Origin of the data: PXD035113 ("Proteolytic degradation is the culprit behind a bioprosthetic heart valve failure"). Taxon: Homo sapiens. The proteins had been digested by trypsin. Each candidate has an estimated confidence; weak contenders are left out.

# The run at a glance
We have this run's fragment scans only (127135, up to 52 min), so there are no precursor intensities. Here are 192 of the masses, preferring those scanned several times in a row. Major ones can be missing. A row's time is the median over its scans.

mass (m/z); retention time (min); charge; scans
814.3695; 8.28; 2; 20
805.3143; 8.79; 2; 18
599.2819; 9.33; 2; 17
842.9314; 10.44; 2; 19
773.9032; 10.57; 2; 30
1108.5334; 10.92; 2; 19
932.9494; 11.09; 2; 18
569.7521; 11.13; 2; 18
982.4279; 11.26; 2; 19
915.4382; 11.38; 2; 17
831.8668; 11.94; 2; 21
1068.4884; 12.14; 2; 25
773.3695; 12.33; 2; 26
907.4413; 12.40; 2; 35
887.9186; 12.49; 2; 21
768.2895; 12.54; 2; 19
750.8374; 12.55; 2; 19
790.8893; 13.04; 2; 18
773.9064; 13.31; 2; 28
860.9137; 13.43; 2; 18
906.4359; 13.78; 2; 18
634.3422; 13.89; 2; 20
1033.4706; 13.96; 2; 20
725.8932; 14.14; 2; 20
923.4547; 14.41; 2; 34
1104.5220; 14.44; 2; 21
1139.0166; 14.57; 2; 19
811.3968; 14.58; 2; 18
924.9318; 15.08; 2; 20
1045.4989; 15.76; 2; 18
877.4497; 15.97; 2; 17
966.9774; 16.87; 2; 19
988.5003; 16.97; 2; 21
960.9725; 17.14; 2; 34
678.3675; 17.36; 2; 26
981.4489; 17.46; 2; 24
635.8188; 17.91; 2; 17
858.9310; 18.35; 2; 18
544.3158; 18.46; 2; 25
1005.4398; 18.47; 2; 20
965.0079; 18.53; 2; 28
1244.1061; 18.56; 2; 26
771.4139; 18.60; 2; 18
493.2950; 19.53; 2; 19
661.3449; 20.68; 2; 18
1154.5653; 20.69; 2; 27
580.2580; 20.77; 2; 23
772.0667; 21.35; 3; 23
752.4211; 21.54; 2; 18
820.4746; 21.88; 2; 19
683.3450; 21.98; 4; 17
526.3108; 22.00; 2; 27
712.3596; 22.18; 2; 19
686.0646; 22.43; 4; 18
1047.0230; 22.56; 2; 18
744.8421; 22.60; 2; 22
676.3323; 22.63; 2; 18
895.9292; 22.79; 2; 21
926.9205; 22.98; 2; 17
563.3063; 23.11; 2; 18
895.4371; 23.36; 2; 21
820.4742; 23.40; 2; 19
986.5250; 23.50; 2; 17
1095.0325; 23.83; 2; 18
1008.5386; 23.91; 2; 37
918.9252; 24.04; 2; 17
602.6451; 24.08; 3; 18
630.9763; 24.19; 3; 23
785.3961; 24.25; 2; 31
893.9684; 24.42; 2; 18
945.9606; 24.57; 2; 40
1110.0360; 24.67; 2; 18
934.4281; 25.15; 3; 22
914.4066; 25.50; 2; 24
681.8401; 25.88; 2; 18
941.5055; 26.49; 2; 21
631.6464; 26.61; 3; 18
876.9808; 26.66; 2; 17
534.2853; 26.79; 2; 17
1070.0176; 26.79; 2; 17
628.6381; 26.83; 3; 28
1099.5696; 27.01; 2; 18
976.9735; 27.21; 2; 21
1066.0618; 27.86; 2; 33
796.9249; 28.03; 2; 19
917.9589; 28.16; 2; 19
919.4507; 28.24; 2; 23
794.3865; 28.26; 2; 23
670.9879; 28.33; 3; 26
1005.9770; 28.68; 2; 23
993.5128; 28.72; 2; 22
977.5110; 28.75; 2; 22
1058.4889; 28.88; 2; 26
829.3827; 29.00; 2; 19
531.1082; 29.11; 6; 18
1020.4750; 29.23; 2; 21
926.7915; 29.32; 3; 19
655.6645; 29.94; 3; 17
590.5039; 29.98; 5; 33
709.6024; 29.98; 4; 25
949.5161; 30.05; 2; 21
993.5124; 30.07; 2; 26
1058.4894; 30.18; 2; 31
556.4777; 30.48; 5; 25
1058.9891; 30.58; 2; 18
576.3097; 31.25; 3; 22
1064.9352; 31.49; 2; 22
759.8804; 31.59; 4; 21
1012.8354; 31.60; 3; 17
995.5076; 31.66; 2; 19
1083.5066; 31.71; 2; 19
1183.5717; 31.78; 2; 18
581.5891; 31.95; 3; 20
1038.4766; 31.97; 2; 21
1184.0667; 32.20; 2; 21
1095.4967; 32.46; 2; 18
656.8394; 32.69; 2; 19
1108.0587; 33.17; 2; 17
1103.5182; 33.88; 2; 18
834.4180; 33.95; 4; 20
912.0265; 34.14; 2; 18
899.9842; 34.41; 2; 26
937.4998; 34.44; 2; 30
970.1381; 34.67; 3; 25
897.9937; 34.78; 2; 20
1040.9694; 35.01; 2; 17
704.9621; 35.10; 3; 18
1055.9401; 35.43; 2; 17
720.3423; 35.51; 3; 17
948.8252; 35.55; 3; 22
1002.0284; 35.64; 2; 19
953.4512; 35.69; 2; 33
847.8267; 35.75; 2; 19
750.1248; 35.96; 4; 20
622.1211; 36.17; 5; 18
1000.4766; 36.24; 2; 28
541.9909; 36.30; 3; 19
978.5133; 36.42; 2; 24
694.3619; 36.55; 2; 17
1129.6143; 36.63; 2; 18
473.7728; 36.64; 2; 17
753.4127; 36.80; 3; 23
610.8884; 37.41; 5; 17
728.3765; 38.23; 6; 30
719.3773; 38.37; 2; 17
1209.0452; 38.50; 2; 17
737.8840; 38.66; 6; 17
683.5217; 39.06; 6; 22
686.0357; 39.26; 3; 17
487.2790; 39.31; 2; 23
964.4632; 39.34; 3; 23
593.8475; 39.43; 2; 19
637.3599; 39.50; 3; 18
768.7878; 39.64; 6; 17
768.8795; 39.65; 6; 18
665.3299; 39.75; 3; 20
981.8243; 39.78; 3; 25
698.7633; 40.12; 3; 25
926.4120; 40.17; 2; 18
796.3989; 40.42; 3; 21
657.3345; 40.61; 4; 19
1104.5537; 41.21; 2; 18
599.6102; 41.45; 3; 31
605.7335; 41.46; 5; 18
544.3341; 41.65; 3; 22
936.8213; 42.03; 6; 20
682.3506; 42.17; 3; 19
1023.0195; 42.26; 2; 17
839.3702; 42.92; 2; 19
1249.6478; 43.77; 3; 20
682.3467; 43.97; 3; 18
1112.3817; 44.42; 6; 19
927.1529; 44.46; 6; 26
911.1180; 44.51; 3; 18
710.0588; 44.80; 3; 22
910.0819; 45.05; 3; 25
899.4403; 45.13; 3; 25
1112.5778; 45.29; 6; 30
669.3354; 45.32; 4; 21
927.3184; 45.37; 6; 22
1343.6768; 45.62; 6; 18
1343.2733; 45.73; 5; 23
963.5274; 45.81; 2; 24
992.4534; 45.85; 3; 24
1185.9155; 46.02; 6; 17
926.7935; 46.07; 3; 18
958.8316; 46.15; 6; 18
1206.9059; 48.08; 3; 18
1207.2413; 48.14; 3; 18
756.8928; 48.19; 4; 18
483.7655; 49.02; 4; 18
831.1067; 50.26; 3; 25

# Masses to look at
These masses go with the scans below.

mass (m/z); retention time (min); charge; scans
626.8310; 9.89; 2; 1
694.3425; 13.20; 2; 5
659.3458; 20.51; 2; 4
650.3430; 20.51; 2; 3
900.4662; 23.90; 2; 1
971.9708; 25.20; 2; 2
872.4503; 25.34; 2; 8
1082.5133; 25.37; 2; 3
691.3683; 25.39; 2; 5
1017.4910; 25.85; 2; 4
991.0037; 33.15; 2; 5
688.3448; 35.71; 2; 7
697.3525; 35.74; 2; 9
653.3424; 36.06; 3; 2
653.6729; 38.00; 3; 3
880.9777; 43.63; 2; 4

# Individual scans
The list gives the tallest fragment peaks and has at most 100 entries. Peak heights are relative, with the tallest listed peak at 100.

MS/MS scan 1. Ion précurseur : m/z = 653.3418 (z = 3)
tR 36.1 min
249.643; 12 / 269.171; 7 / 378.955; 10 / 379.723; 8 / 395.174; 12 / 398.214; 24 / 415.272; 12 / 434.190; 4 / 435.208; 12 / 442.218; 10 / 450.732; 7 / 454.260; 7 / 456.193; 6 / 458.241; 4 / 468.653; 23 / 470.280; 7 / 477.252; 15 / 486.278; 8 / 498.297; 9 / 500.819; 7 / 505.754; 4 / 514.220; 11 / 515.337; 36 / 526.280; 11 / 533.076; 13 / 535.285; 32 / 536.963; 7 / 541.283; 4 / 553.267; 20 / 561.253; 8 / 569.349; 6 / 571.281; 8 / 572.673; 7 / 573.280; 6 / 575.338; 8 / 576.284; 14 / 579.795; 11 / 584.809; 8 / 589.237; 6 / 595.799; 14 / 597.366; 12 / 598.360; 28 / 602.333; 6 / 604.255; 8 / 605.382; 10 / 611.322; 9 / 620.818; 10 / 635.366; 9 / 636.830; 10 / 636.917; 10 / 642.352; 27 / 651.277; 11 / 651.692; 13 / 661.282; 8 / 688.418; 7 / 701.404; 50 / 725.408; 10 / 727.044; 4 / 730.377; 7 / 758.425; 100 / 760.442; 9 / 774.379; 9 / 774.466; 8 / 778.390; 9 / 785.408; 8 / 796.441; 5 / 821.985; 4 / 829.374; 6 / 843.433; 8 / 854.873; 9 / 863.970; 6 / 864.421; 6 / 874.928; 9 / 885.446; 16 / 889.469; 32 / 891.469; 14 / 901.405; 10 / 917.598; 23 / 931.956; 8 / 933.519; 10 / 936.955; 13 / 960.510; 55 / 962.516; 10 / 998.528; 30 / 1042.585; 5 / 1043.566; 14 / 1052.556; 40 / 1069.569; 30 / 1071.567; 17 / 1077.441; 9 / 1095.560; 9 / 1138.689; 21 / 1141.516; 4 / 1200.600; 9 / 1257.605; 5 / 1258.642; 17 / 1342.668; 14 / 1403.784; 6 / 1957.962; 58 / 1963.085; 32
Proposed peptide: RLGNGVQC[+57.0215]LAMGWGLLGR
Match confidence: strong
Other possibilities: none
Identified fragments: 758.425 -> y7 | 960.510 -> y9 | 701.404 -> y6 | 515.337 -> y5 | 535.285 -> b10^2 | 889.469 -> y8 | 1069.569 -> b10 | 998.528 -> b9 | 885.446 -> b8 | 249.643 -> b5^2 | 526.280 -> b10-18^2 | 725.408 -> b7 | 498.297 -> y5-17 | 1200.600 -> b11 | 379.723 -> y7^2 | 470.280 -> int WGLL | 1257.605 -> b12

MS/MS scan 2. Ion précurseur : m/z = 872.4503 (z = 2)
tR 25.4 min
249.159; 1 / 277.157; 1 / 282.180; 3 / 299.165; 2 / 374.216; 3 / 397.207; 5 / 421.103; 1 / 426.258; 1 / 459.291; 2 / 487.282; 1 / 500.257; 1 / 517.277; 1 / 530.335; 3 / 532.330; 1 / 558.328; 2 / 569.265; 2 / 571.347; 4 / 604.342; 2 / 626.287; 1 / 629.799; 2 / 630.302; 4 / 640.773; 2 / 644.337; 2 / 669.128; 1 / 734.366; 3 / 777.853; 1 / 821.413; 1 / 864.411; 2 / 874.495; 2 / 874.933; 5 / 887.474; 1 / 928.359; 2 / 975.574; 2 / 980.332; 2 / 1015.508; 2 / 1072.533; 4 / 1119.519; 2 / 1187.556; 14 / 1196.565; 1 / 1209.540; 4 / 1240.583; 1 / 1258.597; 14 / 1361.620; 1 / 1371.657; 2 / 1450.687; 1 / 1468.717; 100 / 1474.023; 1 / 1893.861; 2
Proposed peptide: LYPIANGNN[+0.9840]QSPVDIK
Match confidence: weak
Other possibilities: LYPIANGN[+0.9840]NQSPVDIK (very weak); LYPIANGNNQ[+0.9840]SPVDIK (very weak)
Localization is not certain.
Identified fragments for the first candidate: 1072.533 -> y10 | 571.347 -> y5 | 530.335 -> a5 | 734.366 -> y14^2 | 558.328 -> b5 | 1015.508 -> y9 | 249.159 -> a2 | 487.282 -> b4 | 277.157 -> b2 | 1240.583 -> y12-17

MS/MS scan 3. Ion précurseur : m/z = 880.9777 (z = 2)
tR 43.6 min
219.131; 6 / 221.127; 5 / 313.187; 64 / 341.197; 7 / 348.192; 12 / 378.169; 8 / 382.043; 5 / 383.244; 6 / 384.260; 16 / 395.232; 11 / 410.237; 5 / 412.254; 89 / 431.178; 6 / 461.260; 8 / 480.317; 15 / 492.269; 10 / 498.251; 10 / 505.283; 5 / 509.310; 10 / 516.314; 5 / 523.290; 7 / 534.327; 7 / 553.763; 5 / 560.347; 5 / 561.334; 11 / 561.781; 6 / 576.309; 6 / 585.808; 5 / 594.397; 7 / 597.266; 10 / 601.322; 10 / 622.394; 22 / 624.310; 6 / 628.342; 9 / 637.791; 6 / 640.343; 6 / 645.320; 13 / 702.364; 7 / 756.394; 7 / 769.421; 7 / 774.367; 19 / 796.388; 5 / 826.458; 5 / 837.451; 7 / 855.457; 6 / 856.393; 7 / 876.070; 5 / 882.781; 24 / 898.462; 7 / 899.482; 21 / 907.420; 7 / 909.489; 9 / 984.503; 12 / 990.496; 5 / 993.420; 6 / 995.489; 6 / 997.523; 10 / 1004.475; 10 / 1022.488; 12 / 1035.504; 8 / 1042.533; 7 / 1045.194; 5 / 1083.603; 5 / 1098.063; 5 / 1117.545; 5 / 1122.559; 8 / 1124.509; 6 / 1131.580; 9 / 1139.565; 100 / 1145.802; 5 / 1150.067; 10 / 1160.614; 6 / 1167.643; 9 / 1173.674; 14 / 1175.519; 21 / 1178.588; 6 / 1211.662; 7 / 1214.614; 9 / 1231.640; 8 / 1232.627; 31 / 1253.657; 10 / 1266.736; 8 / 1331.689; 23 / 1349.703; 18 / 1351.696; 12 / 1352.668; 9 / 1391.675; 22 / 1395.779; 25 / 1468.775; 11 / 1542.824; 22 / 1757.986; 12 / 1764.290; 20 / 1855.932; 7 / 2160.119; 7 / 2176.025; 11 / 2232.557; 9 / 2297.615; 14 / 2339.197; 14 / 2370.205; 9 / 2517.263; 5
Proposed peptide: AQLVPLPPSTYVEFTV
Match confidence: strong
Other possibilities: none
Identified fragments: 1139.565 -> y10 | 412.254 -> b4 | 313.187 -> b3 | 1331.689 -> y12-18 | 622.394 -> b6 | 1542.824 -> b14 | 1349.703 -> y12 | 384.260 -> a4 | 348.192 -> y3-18 | 395.232 -> b4-17 | 509.310 -> b5 | 1167.643 -> b11 | 378.169 -> int EFT | 594.397 -> a6 | 576.309 -> y5-18

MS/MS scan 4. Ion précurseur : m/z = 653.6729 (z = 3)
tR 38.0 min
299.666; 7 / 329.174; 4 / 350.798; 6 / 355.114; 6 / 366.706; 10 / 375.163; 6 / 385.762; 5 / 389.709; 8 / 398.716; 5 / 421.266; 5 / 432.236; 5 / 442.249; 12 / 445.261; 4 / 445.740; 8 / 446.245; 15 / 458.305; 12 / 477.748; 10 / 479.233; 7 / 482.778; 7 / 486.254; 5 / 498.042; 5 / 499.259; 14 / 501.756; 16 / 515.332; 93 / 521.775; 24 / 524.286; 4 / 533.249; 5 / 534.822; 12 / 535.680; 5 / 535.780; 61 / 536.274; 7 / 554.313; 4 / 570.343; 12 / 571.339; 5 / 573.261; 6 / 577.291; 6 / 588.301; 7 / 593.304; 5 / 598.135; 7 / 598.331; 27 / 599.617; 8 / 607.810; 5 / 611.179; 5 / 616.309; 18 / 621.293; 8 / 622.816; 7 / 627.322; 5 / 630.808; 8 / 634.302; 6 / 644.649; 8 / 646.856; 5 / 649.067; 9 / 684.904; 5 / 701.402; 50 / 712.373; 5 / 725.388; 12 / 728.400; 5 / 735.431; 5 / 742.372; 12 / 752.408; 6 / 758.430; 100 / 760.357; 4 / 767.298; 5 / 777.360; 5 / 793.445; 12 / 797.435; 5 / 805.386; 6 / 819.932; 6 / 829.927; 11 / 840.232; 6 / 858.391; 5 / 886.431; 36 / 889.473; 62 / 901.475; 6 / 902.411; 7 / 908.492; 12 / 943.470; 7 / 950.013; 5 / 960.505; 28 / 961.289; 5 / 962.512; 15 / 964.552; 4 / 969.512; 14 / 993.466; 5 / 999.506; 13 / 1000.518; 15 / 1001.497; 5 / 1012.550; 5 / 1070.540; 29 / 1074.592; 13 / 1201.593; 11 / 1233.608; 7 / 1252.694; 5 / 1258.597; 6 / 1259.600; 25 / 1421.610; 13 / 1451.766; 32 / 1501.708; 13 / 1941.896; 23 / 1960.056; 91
Against scan 1, this peptide measures about 0.99 Da heavier. Recurring here: that scan's y5, y6, y7, y8 and y9. Shifted by that mass, divided by the ion's charge: scan 1's b8 to 886.431, b9 to 999.506, b10 to 1070.540, b10^2 to 535.780, b11 to 1201.593.
Proposed peptide: RLGN[+0.9840]GVQC[+57.0215]LAMGWGLLGR
Match confidence: strong
Other possibilities: none
Identified fragments: 758.430 -> y7 | 515.332 -> y5 | 889.473 -> y8 | 535.780 -> b10^2 | 701.402 -> y6 | 886.431 -> b8 | 1070.540 -> b10 | 960.505 -> y9 | 598.331 -> b6 | 1000.518 -> b9 13C | 499.259 -> b5 | 1501.708 -> b14 | 999.506 -> b9 | 442.249 -> b4 | 458.305 -> y4 | 1201.593 -> b11 | 621.293 -> b12-17^2 | 1233.608 -> y11 | 299.666 -> b6^2 | 943.470 -> y9-17 | 1258.597 -> b12

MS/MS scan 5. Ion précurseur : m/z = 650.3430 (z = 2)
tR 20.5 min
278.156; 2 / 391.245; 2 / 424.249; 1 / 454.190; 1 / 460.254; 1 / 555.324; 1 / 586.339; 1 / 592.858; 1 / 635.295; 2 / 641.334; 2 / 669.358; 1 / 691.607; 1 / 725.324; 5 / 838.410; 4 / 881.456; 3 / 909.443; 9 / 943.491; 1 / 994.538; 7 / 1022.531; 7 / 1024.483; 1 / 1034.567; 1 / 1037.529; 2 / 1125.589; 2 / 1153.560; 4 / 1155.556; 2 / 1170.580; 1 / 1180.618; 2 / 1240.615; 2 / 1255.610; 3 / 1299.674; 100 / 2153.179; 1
Proposed peptide: ENLD[-18.0106]RDIALMK
Match confidence: weak
Other possibilities: ENLDRD[-18.0106]IALMK (very weak); E[-18.0106]NLDRDIALMK (very weak)
Localization is not certain.
Identified fragments for the first candidate: 1299.674 -> precursor | 909.443 -> b8 | 994.538 -> a9 | 1022.531 -> b9 | 725.324 -> b6 | 1153.560 -> b10 | 838.410 -> b7 | 881.456 -> a8 | 278.156 -> y2 | 641.334 -> precursor-18^2 | 391.245 -> y3 | 943.491 -> y8 | 454.190 -> b4

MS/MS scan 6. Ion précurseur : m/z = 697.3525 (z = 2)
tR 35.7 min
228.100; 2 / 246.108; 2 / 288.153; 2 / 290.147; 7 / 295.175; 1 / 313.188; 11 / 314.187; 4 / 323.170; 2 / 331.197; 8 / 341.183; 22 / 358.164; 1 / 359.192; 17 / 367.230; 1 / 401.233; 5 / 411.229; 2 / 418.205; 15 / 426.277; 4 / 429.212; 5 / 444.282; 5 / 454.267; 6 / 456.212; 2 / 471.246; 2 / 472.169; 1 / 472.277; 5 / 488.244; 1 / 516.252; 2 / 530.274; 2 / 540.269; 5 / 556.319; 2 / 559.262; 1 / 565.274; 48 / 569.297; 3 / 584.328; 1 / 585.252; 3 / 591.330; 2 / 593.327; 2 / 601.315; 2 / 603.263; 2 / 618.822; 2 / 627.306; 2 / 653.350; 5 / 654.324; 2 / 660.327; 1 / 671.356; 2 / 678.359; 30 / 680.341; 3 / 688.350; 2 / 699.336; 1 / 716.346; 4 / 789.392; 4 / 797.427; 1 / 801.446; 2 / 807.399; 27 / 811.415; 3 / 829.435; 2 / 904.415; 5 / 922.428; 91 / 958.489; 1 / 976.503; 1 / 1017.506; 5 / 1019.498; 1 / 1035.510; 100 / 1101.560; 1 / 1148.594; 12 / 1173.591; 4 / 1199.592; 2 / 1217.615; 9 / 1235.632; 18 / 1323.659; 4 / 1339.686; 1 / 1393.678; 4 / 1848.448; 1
Proposed peptide: ASSIIDELFQDR
Match confidence: very strong
Other possibilities: none
Identified fragments: 1035.510 -> y8 | 922.428 -> y7 | 565.274 -> y4 | 678.359 -> y5 | 807.399 -> y6 | 341.183 -> b4-18 | 1235.632 -> y10 | 359.192 -> b4 | 418.205 -> y3 | 1148.594 -> y9 | 1217.615 -> y10-18 | 331.197 -> a4 | 290.147 -> y2 | 454.267 -> b5-18 | 444.282 -> a5 | 904.415 -> y7-18 | 472.277 -> b5 | 1017.506 -> y8-18 | 789.392 -> y6-18 | 716.346 -> b7 | 811.415 -> b8-18 | 569.297 -> b6-18 | 688.350 -> precursor-18^2 | 246.108 -> b3 | 228.100 -> b3-18 | 829.435 -> b8 | 471.246 -> int IIDE | 358.164 -> int IDE | 958.489 -> b9-18 | 976.503 -> b9

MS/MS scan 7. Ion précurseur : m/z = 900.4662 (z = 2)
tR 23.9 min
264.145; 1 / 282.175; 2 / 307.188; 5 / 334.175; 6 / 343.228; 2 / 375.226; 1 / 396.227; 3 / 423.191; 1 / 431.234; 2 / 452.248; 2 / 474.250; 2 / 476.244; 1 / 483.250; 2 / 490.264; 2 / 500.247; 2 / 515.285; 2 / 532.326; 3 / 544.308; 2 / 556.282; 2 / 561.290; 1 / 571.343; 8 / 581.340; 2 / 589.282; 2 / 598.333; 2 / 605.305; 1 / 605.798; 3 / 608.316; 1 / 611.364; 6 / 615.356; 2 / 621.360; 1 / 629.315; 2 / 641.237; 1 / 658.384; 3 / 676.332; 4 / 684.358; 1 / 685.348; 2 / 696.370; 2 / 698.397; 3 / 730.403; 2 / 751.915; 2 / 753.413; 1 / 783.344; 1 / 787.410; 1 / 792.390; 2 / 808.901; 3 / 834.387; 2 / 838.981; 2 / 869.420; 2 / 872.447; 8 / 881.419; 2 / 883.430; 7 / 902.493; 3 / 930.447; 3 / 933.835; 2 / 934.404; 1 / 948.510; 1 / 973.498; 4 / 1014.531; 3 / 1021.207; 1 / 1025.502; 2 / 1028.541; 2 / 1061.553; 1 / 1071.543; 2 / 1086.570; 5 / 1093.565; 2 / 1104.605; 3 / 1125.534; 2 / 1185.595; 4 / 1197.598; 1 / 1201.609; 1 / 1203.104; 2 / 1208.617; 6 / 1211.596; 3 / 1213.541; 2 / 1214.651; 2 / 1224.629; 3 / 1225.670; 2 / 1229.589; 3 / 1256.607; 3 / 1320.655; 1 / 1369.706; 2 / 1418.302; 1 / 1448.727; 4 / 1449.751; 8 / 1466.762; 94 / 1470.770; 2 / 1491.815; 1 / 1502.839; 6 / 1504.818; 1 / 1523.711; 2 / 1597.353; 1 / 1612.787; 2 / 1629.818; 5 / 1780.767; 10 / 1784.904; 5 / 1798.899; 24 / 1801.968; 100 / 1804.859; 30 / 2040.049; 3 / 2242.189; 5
Proposed peptide: [+57.0215]-LYPIANGNNQSPVDIK
Match confidence: strong
Other possibilities: none
Identified fragments: 1466.762 -> y14 | 1449.751 -> y14-17 | 571.343 -> y5 | 883.430 -> b8-17 | 334.175 -> b2 | 1629.818 -> y15 | 1448.727 -> y14-18 | 1185.595 -> y11 | 658.384 -> y6 | 396.227 -> int PIAN | 1256.607 -> y12 | 1229.589 -> b11 | 1211.596 -> b11-18 | 1014.531 -> y9 | 544.308 -> b4 | 615.356 -> b5 | 685.348 -> y13^2 | 1612.787 -> y15-17 | 1523.711 -> b14-17 | 1125.534 -> b10-17 | 431.234 -> b3 | 1369.706 -> y13 | 1071.543 -> y10 | 375.226 -> y3

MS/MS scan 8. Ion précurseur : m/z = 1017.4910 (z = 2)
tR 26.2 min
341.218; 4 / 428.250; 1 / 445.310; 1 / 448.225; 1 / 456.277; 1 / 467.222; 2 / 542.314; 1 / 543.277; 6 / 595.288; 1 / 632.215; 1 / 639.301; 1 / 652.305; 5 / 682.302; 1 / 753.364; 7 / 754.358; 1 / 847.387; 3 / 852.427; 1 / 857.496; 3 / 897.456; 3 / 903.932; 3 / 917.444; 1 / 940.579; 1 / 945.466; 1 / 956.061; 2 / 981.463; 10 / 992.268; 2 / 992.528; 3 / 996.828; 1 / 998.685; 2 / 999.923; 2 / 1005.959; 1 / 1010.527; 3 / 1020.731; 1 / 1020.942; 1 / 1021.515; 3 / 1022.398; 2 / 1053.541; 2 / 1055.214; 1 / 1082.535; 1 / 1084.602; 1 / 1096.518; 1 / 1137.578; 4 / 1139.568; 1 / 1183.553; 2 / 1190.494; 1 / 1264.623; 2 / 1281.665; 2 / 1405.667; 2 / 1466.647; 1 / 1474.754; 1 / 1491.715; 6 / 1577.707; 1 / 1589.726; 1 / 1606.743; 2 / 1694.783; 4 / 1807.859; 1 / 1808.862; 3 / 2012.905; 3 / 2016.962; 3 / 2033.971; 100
Proposed peptide: NLLSDPEQGVEVTGQYER
Match confidence: very strong
Other possibilities: none
Identified fragments: 2033.971 -> precursor | 981.463 -> y8 | 753.364 -> y6 | 1491.715 -> y13 | 543.277 -> b5 | 652.305 -> y5 | 341.218 -> b3 | 847.387 -> y15^2 | 903.932 -> y16^2 | 467.222 -> y3 | 1053.541 -> b10 | 1606.743 -> y14 | 1264.623 -> b12-17 | 852.427 -> y7 | 595.288 -> y4 | 1589.726 -> y14-17 | 428.250 -> b4

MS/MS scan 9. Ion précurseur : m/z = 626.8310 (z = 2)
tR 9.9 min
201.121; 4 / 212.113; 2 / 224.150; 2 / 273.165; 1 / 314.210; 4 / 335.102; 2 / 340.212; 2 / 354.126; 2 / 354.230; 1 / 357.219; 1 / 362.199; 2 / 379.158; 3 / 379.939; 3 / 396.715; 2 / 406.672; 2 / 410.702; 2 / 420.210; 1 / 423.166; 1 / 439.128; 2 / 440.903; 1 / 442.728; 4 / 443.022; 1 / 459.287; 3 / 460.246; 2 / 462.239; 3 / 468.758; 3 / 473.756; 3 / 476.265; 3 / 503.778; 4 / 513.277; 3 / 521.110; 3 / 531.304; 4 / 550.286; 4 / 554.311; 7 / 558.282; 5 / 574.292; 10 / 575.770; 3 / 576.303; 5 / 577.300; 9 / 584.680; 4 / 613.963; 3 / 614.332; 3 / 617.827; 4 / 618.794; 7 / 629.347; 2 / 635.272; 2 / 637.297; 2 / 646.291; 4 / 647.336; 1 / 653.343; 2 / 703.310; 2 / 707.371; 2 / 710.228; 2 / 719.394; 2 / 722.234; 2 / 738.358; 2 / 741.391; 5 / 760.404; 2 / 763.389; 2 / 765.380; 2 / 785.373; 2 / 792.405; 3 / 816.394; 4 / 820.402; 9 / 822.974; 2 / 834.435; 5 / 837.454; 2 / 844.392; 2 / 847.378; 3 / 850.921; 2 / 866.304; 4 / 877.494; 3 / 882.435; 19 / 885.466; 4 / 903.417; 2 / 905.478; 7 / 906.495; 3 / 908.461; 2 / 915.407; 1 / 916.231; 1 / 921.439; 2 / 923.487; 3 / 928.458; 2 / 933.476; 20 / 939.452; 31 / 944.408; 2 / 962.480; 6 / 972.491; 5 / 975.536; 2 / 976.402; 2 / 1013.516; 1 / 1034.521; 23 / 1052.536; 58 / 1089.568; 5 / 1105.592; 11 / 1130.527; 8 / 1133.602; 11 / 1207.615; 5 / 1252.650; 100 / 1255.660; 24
Proposed peptide: TVIGPDGHKEVT
Match confidence: very strong
Other possibilities: none
Identified fragments: 1252.650 -> precursor | 1052.536 -> y10 | 939.452 -> y9 | 1034.521 -> b10 | 882.435 -> y8 | 1105.592 -> a11 | 1133.602 -> b11 | 905.478 -> b9 | 576.303 -> y11^2 | 558.282 -> b11-18^2 | 314.210 -> b3 | 201.121 -> b2 | 617.827 -> precursor-18^2 | 476.265 -> y4 | 785.373 -> y7 | 921.439 -> y9-18

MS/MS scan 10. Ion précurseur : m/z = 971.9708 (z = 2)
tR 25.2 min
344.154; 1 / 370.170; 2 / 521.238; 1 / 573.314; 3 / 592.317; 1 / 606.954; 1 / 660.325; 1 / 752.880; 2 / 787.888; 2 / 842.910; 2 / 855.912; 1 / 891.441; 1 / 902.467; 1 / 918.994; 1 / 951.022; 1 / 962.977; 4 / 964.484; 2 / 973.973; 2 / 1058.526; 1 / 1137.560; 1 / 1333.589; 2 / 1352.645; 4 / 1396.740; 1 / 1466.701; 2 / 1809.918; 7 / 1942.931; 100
Proposed peptide: GTFATLSELHC[+57.0215]DKLHVD
Match confidence: moderate
Other possibilities: none
Identified fragments: 1942.931 -> precursor | 1809.918 -> b16 | 962.977 -> precursor-18^2 | 1352.645 -> y11 | 573.314 -> b6-18 | 370.170 -> y3 | 855.912 -> b15^2 | 660.325 -> b7-18 | 902.467 -> b9-18

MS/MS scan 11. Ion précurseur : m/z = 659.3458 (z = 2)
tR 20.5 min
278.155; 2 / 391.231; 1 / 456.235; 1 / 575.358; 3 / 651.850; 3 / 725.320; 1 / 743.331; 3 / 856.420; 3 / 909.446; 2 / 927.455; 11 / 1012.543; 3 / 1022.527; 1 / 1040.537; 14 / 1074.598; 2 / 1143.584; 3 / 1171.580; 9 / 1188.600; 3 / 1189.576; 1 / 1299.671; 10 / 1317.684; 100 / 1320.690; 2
Proposed peptide: ENLDRDIALMK
Match confidence: very strong
Other possibilities: none
Identified fragments: 1317.684 -> precursor | 1040.537 -> b9 | 927.455 -> b8 | 1171.580 -> b10 | 1012.543 -> a9 | 743.331 -> b6 | 856.420 -> b7 | 575.358 -> y5 | 1143.584 -> a10 | 278.155 -> y2 | 909.446 -> b8-18 | 1074.598 -> y9 | 725.320 -> b6-18 | 1022.527 -> b9-18

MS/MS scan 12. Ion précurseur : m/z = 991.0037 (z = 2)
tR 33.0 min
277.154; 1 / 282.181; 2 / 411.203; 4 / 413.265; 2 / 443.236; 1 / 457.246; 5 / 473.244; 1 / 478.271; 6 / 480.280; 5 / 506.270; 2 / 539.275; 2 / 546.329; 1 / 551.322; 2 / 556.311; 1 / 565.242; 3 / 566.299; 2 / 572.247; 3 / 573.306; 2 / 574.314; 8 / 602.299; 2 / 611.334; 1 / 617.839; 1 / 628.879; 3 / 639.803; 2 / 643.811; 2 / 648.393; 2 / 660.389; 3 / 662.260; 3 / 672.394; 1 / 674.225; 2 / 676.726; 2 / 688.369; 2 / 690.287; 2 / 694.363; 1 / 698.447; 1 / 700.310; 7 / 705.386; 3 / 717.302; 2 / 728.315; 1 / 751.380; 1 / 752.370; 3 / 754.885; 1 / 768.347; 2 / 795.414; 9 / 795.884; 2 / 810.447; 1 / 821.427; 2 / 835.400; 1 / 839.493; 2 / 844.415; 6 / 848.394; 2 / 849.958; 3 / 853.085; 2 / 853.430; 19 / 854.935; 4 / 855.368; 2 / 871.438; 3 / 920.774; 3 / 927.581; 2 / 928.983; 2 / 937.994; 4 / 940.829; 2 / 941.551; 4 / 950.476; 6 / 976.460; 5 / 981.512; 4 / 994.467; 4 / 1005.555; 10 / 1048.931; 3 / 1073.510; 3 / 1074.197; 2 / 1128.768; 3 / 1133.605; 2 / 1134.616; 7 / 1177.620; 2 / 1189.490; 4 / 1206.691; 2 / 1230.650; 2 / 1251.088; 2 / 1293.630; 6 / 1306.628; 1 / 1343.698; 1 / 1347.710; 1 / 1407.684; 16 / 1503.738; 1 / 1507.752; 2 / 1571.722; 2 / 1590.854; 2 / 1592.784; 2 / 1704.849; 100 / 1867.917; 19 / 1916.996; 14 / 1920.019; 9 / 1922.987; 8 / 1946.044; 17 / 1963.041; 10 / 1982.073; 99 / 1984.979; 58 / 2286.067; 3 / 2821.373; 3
Proposed peptide: IYPTVNC[+57.0215]QPLGM[+15.9949]ISLMK
Match confidence: very strong
Other possibilities: none
Identified fragments: 1704.849 -> y15 | 1867.917 -> y16 | 1407.684 -> y12 | 1005.555 -> y9 | 795.414 -> y7 | 700.310 -> int PTVNC[+57.0215]Q | 1293.630 -> y11 | 844.415 -> y15-17^2 | 478.271 -> y4 | 457.246 -> b4-18 | 976.460 -> b8 | 941.551 -> y9-64 | 572.247 -> int PTVNC[+57.0215] | 1073.510 -> b9 | 795.884 -> y14-17^2 | 848.394 -> b7 | 1133.605 -> y10 | 688.369 -> b6 | 277.154 -> b2 | 1503.738 -> b13 | 556.311 -> b5-18

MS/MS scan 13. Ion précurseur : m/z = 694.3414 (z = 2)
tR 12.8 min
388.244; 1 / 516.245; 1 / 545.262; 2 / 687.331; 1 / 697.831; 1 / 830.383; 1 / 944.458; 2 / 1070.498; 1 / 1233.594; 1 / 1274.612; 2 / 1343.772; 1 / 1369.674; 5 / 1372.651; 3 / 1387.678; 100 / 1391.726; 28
Proposed peptide: LWGSPAASDDGRR
Match confidence: strong
Other possibilities: none
Identified fragments: 1387.678 -> precursor | 944.458 -> y9 | 1274.612 -> y12 | 1070.498 -> y11-18 | 388.244 -> y3 | 516.245 -> y10^2 | 830.383 -> y8-17

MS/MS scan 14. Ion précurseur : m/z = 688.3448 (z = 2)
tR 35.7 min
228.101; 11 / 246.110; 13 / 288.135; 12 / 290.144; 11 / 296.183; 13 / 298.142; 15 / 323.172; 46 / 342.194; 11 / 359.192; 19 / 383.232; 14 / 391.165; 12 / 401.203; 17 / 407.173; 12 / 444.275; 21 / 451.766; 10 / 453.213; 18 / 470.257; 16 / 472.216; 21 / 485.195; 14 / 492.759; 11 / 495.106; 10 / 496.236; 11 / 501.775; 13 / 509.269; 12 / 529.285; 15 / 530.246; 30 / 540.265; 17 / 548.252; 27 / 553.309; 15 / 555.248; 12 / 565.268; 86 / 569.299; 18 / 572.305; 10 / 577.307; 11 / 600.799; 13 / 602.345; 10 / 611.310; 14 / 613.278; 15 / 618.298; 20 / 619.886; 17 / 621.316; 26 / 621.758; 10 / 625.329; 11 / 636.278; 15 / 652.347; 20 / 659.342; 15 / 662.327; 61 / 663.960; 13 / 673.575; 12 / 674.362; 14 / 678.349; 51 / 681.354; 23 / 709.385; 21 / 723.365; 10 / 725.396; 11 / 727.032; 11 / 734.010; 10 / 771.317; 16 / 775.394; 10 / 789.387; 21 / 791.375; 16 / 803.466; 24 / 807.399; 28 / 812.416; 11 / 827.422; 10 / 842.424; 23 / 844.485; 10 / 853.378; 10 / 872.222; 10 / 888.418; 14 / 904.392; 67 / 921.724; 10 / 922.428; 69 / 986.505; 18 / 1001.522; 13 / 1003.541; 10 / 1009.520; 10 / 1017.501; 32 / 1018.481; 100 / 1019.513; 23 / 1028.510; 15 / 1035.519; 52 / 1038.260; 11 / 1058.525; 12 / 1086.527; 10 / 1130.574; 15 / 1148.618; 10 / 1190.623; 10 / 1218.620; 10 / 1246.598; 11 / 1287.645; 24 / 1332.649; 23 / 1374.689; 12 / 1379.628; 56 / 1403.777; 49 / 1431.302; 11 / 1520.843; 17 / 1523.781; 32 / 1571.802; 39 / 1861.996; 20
Proposed peptide: AS[-18.0106]SIIDELFQDR
Match confidence: very weak
Other possibilities: ASS[-18.0106]IIDELFQDR (very weak)
Localization is not certain.
Identified fragments for the first candidate: 1018.481 -> y8-17 | 565.268 -> y4 | 922.428 -> y7 | 1035.519 -> y8 | 678.349 -> y5 | 323.172 -> b4-18 | 1017.501 -> y8-18 | 807.399 -> y6 | 548.252 -> y4-17 | 1287.645 -> y11-17 | 789.387 -> y6-18 | 569.299 -> b6 | 1130.574 -> y9-18 | 290.144 -> y2 | 228.101 -> b3 | 1218.620 -> y10-17 | 1086.527 -> b10

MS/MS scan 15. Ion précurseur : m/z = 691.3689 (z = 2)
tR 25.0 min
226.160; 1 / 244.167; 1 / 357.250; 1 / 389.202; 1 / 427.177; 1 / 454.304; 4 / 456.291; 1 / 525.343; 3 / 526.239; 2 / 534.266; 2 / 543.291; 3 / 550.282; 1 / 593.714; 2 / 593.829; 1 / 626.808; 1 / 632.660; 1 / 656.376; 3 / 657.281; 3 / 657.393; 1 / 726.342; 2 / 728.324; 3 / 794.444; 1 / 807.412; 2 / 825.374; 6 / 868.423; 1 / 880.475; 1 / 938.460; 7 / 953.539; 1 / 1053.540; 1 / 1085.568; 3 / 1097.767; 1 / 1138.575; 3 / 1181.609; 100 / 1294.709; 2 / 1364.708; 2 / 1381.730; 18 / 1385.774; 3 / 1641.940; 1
Proposed peptide: SLPGFSHMAPLPK
Match confidence: very strong
Other possibilities: none
Identified fragments: 1181.609 -> y11 | 1381.730 -> precursor | 454.304 -> y4 | 657.281 -> int PGFSHM | 1138.575 -> b11 | 656.376 -> y6 | 525.343 -> y5 | 1294.709 -> y12 | 526.239 -> int PGFSH | 534.266 -> y10-17^2 | 244.167 -> y2 | 357.250 -> y3 | 427.177 -> int SHMA | 880.475 -> y8

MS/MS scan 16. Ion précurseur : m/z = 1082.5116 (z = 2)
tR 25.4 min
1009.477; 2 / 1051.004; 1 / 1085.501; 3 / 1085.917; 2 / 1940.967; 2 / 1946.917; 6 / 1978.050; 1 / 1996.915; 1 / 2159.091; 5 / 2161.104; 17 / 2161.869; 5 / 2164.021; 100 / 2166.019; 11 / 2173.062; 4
Proposed peptide: no reliable match

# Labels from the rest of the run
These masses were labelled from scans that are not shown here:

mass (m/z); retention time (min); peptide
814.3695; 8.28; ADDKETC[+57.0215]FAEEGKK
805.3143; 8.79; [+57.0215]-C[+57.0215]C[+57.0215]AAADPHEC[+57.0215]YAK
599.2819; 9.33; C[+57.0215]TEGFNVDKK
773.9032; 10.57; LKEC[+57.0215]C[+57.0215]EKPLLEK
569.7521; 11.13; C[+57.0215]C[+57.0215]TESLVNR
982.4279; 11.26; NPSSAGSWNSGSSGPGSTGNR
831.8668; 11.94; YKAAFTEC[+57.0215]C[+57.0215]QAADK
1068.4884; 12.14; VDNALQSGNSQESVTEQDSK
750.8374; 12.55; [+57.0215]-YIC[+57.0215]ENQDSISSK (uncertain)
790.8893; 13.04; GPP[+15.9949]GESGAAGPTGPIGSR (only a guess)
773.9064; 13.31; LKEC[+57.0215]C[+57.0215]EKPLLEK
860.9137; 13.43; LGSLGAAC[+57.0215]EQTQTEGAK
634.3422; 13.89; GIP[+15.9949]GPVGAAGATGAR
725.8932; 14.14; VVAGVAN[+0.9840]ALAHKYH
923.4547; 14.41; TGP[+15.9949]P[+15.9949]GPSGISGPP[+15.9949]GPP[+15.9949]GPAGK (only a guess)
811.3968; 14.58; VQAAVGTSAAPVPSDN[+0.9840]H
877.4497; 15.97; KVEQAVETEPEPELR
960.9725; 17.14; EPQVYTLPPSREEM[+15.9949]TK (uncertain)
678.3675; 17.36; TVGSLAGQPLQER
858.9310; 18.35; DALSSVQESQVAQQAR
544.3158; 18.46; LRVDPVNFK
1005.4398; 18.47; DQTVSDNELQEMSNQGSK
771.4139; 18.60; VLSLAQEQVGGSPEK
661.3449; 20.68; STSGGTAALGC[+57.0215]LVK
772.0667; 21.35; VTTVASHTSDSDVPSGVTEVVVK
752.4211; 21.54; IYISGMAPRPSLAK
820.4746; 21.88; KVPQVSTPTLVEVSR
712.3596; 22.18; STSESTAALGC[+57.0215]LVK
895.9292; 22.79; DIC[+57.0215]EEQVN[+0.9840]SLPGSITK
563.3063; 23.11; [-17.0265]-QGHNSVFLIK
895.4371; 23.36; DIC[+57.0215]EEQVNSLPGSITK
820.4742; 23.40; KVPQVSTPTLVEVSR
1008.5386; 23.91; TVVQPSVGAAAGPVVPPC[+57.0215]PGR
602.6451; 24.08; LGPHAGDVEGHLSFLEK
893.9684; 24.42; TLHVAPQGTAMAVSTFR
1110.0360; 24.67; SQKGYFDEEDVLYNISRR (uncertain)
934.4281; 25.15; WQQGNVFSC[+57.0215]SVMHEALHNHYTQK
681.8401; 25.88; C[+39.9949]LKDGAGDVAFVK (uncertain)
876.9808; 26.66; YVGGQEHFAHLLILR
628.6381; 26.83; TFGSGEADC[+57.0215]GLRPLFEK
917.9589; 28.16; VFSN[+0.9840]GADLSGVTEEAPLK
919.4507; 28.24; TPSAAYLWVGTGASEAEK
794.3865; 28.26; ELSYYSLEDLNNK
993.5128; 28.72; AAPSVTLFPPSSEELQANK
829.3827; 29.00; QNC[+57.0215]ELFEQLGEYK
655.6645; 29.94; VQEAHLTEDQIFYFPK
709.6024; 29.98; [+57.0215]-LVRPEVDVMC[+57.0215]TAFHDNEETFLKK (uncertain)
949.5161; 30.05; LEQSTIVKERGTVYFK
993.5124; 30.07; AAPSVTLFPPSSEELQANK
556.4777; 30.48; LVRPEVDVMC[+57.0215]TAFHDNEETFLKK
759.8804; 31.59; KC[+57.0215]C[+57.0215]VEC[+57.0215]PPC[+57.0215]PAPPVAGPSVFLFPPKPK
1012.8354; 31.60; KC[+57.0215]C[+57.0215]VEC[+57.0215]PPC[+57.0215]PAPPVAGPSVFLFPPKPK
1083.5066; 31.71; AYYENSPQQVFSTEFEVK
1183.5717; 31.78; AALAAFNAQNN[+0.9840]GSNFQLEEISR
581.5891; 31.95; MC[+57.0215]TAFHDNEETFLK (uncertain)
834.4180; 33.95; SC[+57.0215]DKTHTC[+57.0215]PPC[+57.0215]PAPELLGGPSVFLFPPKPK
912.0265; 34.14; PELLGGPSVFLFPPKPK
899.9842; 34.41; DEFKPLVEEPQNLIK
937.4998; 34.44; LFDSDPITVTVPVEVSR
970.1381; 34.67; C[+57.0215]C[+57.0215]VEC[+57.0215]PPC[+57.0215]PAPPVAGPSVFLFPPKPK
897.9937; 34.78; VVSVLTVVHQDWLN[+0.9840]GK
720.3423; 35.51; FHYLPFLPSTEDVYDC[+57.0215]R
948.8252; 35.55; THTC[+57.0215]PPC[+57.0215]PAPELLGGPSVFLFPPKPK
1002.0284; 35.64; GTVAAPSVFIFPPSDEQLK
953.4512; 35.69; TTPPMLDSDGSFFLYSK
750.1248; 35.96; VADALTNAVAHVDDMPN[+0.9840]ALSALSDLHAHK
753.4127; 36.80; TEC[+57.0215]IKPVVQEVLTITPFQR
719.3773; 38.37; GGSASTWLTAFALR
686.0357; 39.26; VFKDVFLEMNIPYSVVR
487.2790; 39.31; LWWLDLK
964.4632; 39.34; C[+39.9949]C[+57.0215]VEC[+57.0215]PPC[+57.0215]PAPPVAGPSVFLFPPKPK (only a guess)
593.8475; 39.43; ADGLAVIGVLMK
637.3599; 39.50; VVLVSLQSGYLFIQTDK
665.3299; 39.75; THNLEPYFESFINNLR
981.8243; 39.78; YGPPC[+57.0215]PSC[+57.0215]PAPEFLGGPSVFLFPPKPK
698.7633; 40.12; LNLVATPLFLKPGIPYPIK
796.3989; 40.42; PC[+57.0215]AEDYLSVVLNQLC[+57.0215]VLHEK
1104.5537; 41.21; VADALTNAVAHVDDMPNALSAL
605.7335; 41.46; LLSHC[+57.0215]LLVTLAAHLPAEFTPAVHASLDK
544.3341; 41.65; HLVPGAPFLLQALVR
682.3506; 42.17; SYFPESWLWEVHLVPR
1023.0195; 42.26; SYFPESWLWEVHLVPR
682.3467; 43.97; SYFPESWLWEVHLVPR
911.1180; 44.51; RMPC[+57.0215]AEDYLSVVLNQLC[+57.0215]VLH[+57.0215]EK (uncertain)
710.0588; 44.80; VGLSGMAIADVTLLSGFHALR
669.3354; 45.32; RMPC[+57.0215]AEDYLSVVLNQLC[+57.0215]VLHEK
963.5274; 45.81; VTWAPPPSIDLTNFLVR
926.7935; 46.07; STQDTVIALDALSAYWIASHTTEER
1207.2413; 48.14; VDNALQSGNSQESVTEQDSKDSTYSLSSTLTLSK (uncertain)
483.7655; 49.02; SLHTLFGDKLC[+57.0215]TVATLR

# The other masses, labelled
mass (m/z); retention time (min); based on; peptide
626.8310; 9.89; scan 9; TVIGPDGHKEVT
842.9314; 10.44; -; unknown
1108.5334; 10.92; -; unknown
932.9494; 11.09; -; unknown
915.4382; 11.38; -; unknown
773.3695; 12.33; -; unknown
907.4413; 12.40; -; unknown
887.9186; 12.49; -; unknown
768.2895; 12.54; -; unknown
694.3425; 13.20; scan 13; LWGSPAASDDGRR
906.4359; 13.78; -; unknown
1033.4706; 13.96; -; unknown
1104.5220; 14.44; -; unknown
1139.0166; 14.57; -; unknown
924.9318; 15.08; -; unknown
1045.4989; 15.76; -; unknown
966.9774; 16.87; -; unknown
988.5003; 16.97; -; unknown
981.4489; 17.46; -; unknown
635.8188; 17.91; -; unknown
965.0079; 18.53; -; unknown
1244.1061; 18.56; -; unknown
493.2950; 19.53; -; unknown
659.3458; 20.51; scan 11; ENLDRDIALMK
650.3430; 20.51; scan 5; ENLD[-18.0106]RDIALMK (site uncertain)
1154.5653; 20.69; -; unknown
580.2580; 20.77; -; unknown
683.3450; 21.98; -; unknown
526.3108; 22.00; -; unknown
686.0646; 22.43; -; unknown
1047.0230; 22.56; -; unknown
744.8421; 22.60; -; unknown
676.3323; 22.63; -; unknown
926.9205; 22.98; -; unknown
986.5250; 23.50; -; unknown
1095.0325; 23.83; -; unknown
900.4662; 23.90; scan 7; [+57.0215]-LYPIANGNNQSPVDIK
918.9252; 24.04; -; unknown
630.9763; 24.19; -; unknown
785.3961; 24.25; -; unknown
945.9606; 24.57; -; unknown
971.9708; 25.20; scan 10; GTFATLSELHC[+57.0215]DKLHVD (uncertain)
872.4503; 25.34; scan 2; LYPIANGNN[+0.9840]QSPVDIK (site uncertain)
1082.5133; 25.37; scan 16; unknown
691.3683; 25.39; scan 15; SLPGFSHMAPLPK
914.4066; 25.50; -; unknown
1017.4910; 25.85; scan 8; NLLSDPEQGVEVTGQYER
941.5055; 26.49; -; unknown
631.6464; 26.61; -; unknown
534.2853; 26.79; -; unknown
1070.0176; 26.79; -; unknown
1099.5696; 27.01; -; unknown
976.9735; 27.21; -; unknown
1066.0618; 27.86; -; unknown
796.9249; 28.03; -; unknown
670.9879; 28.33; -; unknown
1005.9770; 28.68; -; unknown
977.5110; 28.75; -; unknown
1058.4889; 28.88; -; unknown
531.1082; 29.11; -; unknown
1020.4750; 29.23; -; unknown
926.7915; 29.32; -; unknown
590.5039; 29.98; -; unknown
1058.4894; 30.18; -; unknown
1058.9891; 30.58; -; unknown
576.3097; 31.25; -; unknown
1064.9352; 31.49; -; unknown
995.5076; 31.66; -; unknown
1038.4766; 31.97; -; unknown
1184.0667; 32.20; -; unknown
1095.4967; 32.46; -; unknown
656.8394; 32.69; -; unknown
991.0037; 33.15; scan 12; IYPTVNC[+57.0215]QPLGM[+15.9949]ISLMK
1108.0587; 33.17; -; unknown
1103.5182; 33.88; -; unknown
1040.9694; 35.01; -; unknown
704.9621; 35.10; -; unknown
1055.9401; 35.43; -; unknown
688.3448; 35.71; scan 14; AS[-18.0106]SIIDELFQDR (only a guess)
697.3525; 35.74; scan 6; ASSIIDELFQDR
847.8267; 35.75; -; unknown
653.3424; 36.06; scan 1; RLGNGVQC[+57.0215]LAMGWGLLGR
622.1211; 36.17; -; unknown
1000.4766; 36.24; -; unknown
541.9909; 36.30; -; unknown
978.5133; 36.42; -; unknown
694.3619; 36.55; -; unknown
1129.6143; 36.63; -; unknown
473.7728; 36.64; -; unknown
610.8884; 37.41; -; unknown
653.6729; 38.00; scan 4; RLGN[+0.9840]GVQC[+57.0215]LAMGWGLLGR
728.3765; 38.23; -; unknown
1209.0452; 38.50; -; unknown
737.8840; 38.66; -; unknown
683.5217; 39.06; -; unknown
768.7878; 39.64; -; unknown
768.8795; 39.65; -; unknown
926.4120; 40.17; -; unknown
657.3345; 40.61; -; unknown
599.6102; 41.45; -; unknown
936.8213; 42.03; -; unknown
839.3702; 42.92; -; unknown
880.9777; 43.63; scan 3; AQLVPLPPSTYVEFTV
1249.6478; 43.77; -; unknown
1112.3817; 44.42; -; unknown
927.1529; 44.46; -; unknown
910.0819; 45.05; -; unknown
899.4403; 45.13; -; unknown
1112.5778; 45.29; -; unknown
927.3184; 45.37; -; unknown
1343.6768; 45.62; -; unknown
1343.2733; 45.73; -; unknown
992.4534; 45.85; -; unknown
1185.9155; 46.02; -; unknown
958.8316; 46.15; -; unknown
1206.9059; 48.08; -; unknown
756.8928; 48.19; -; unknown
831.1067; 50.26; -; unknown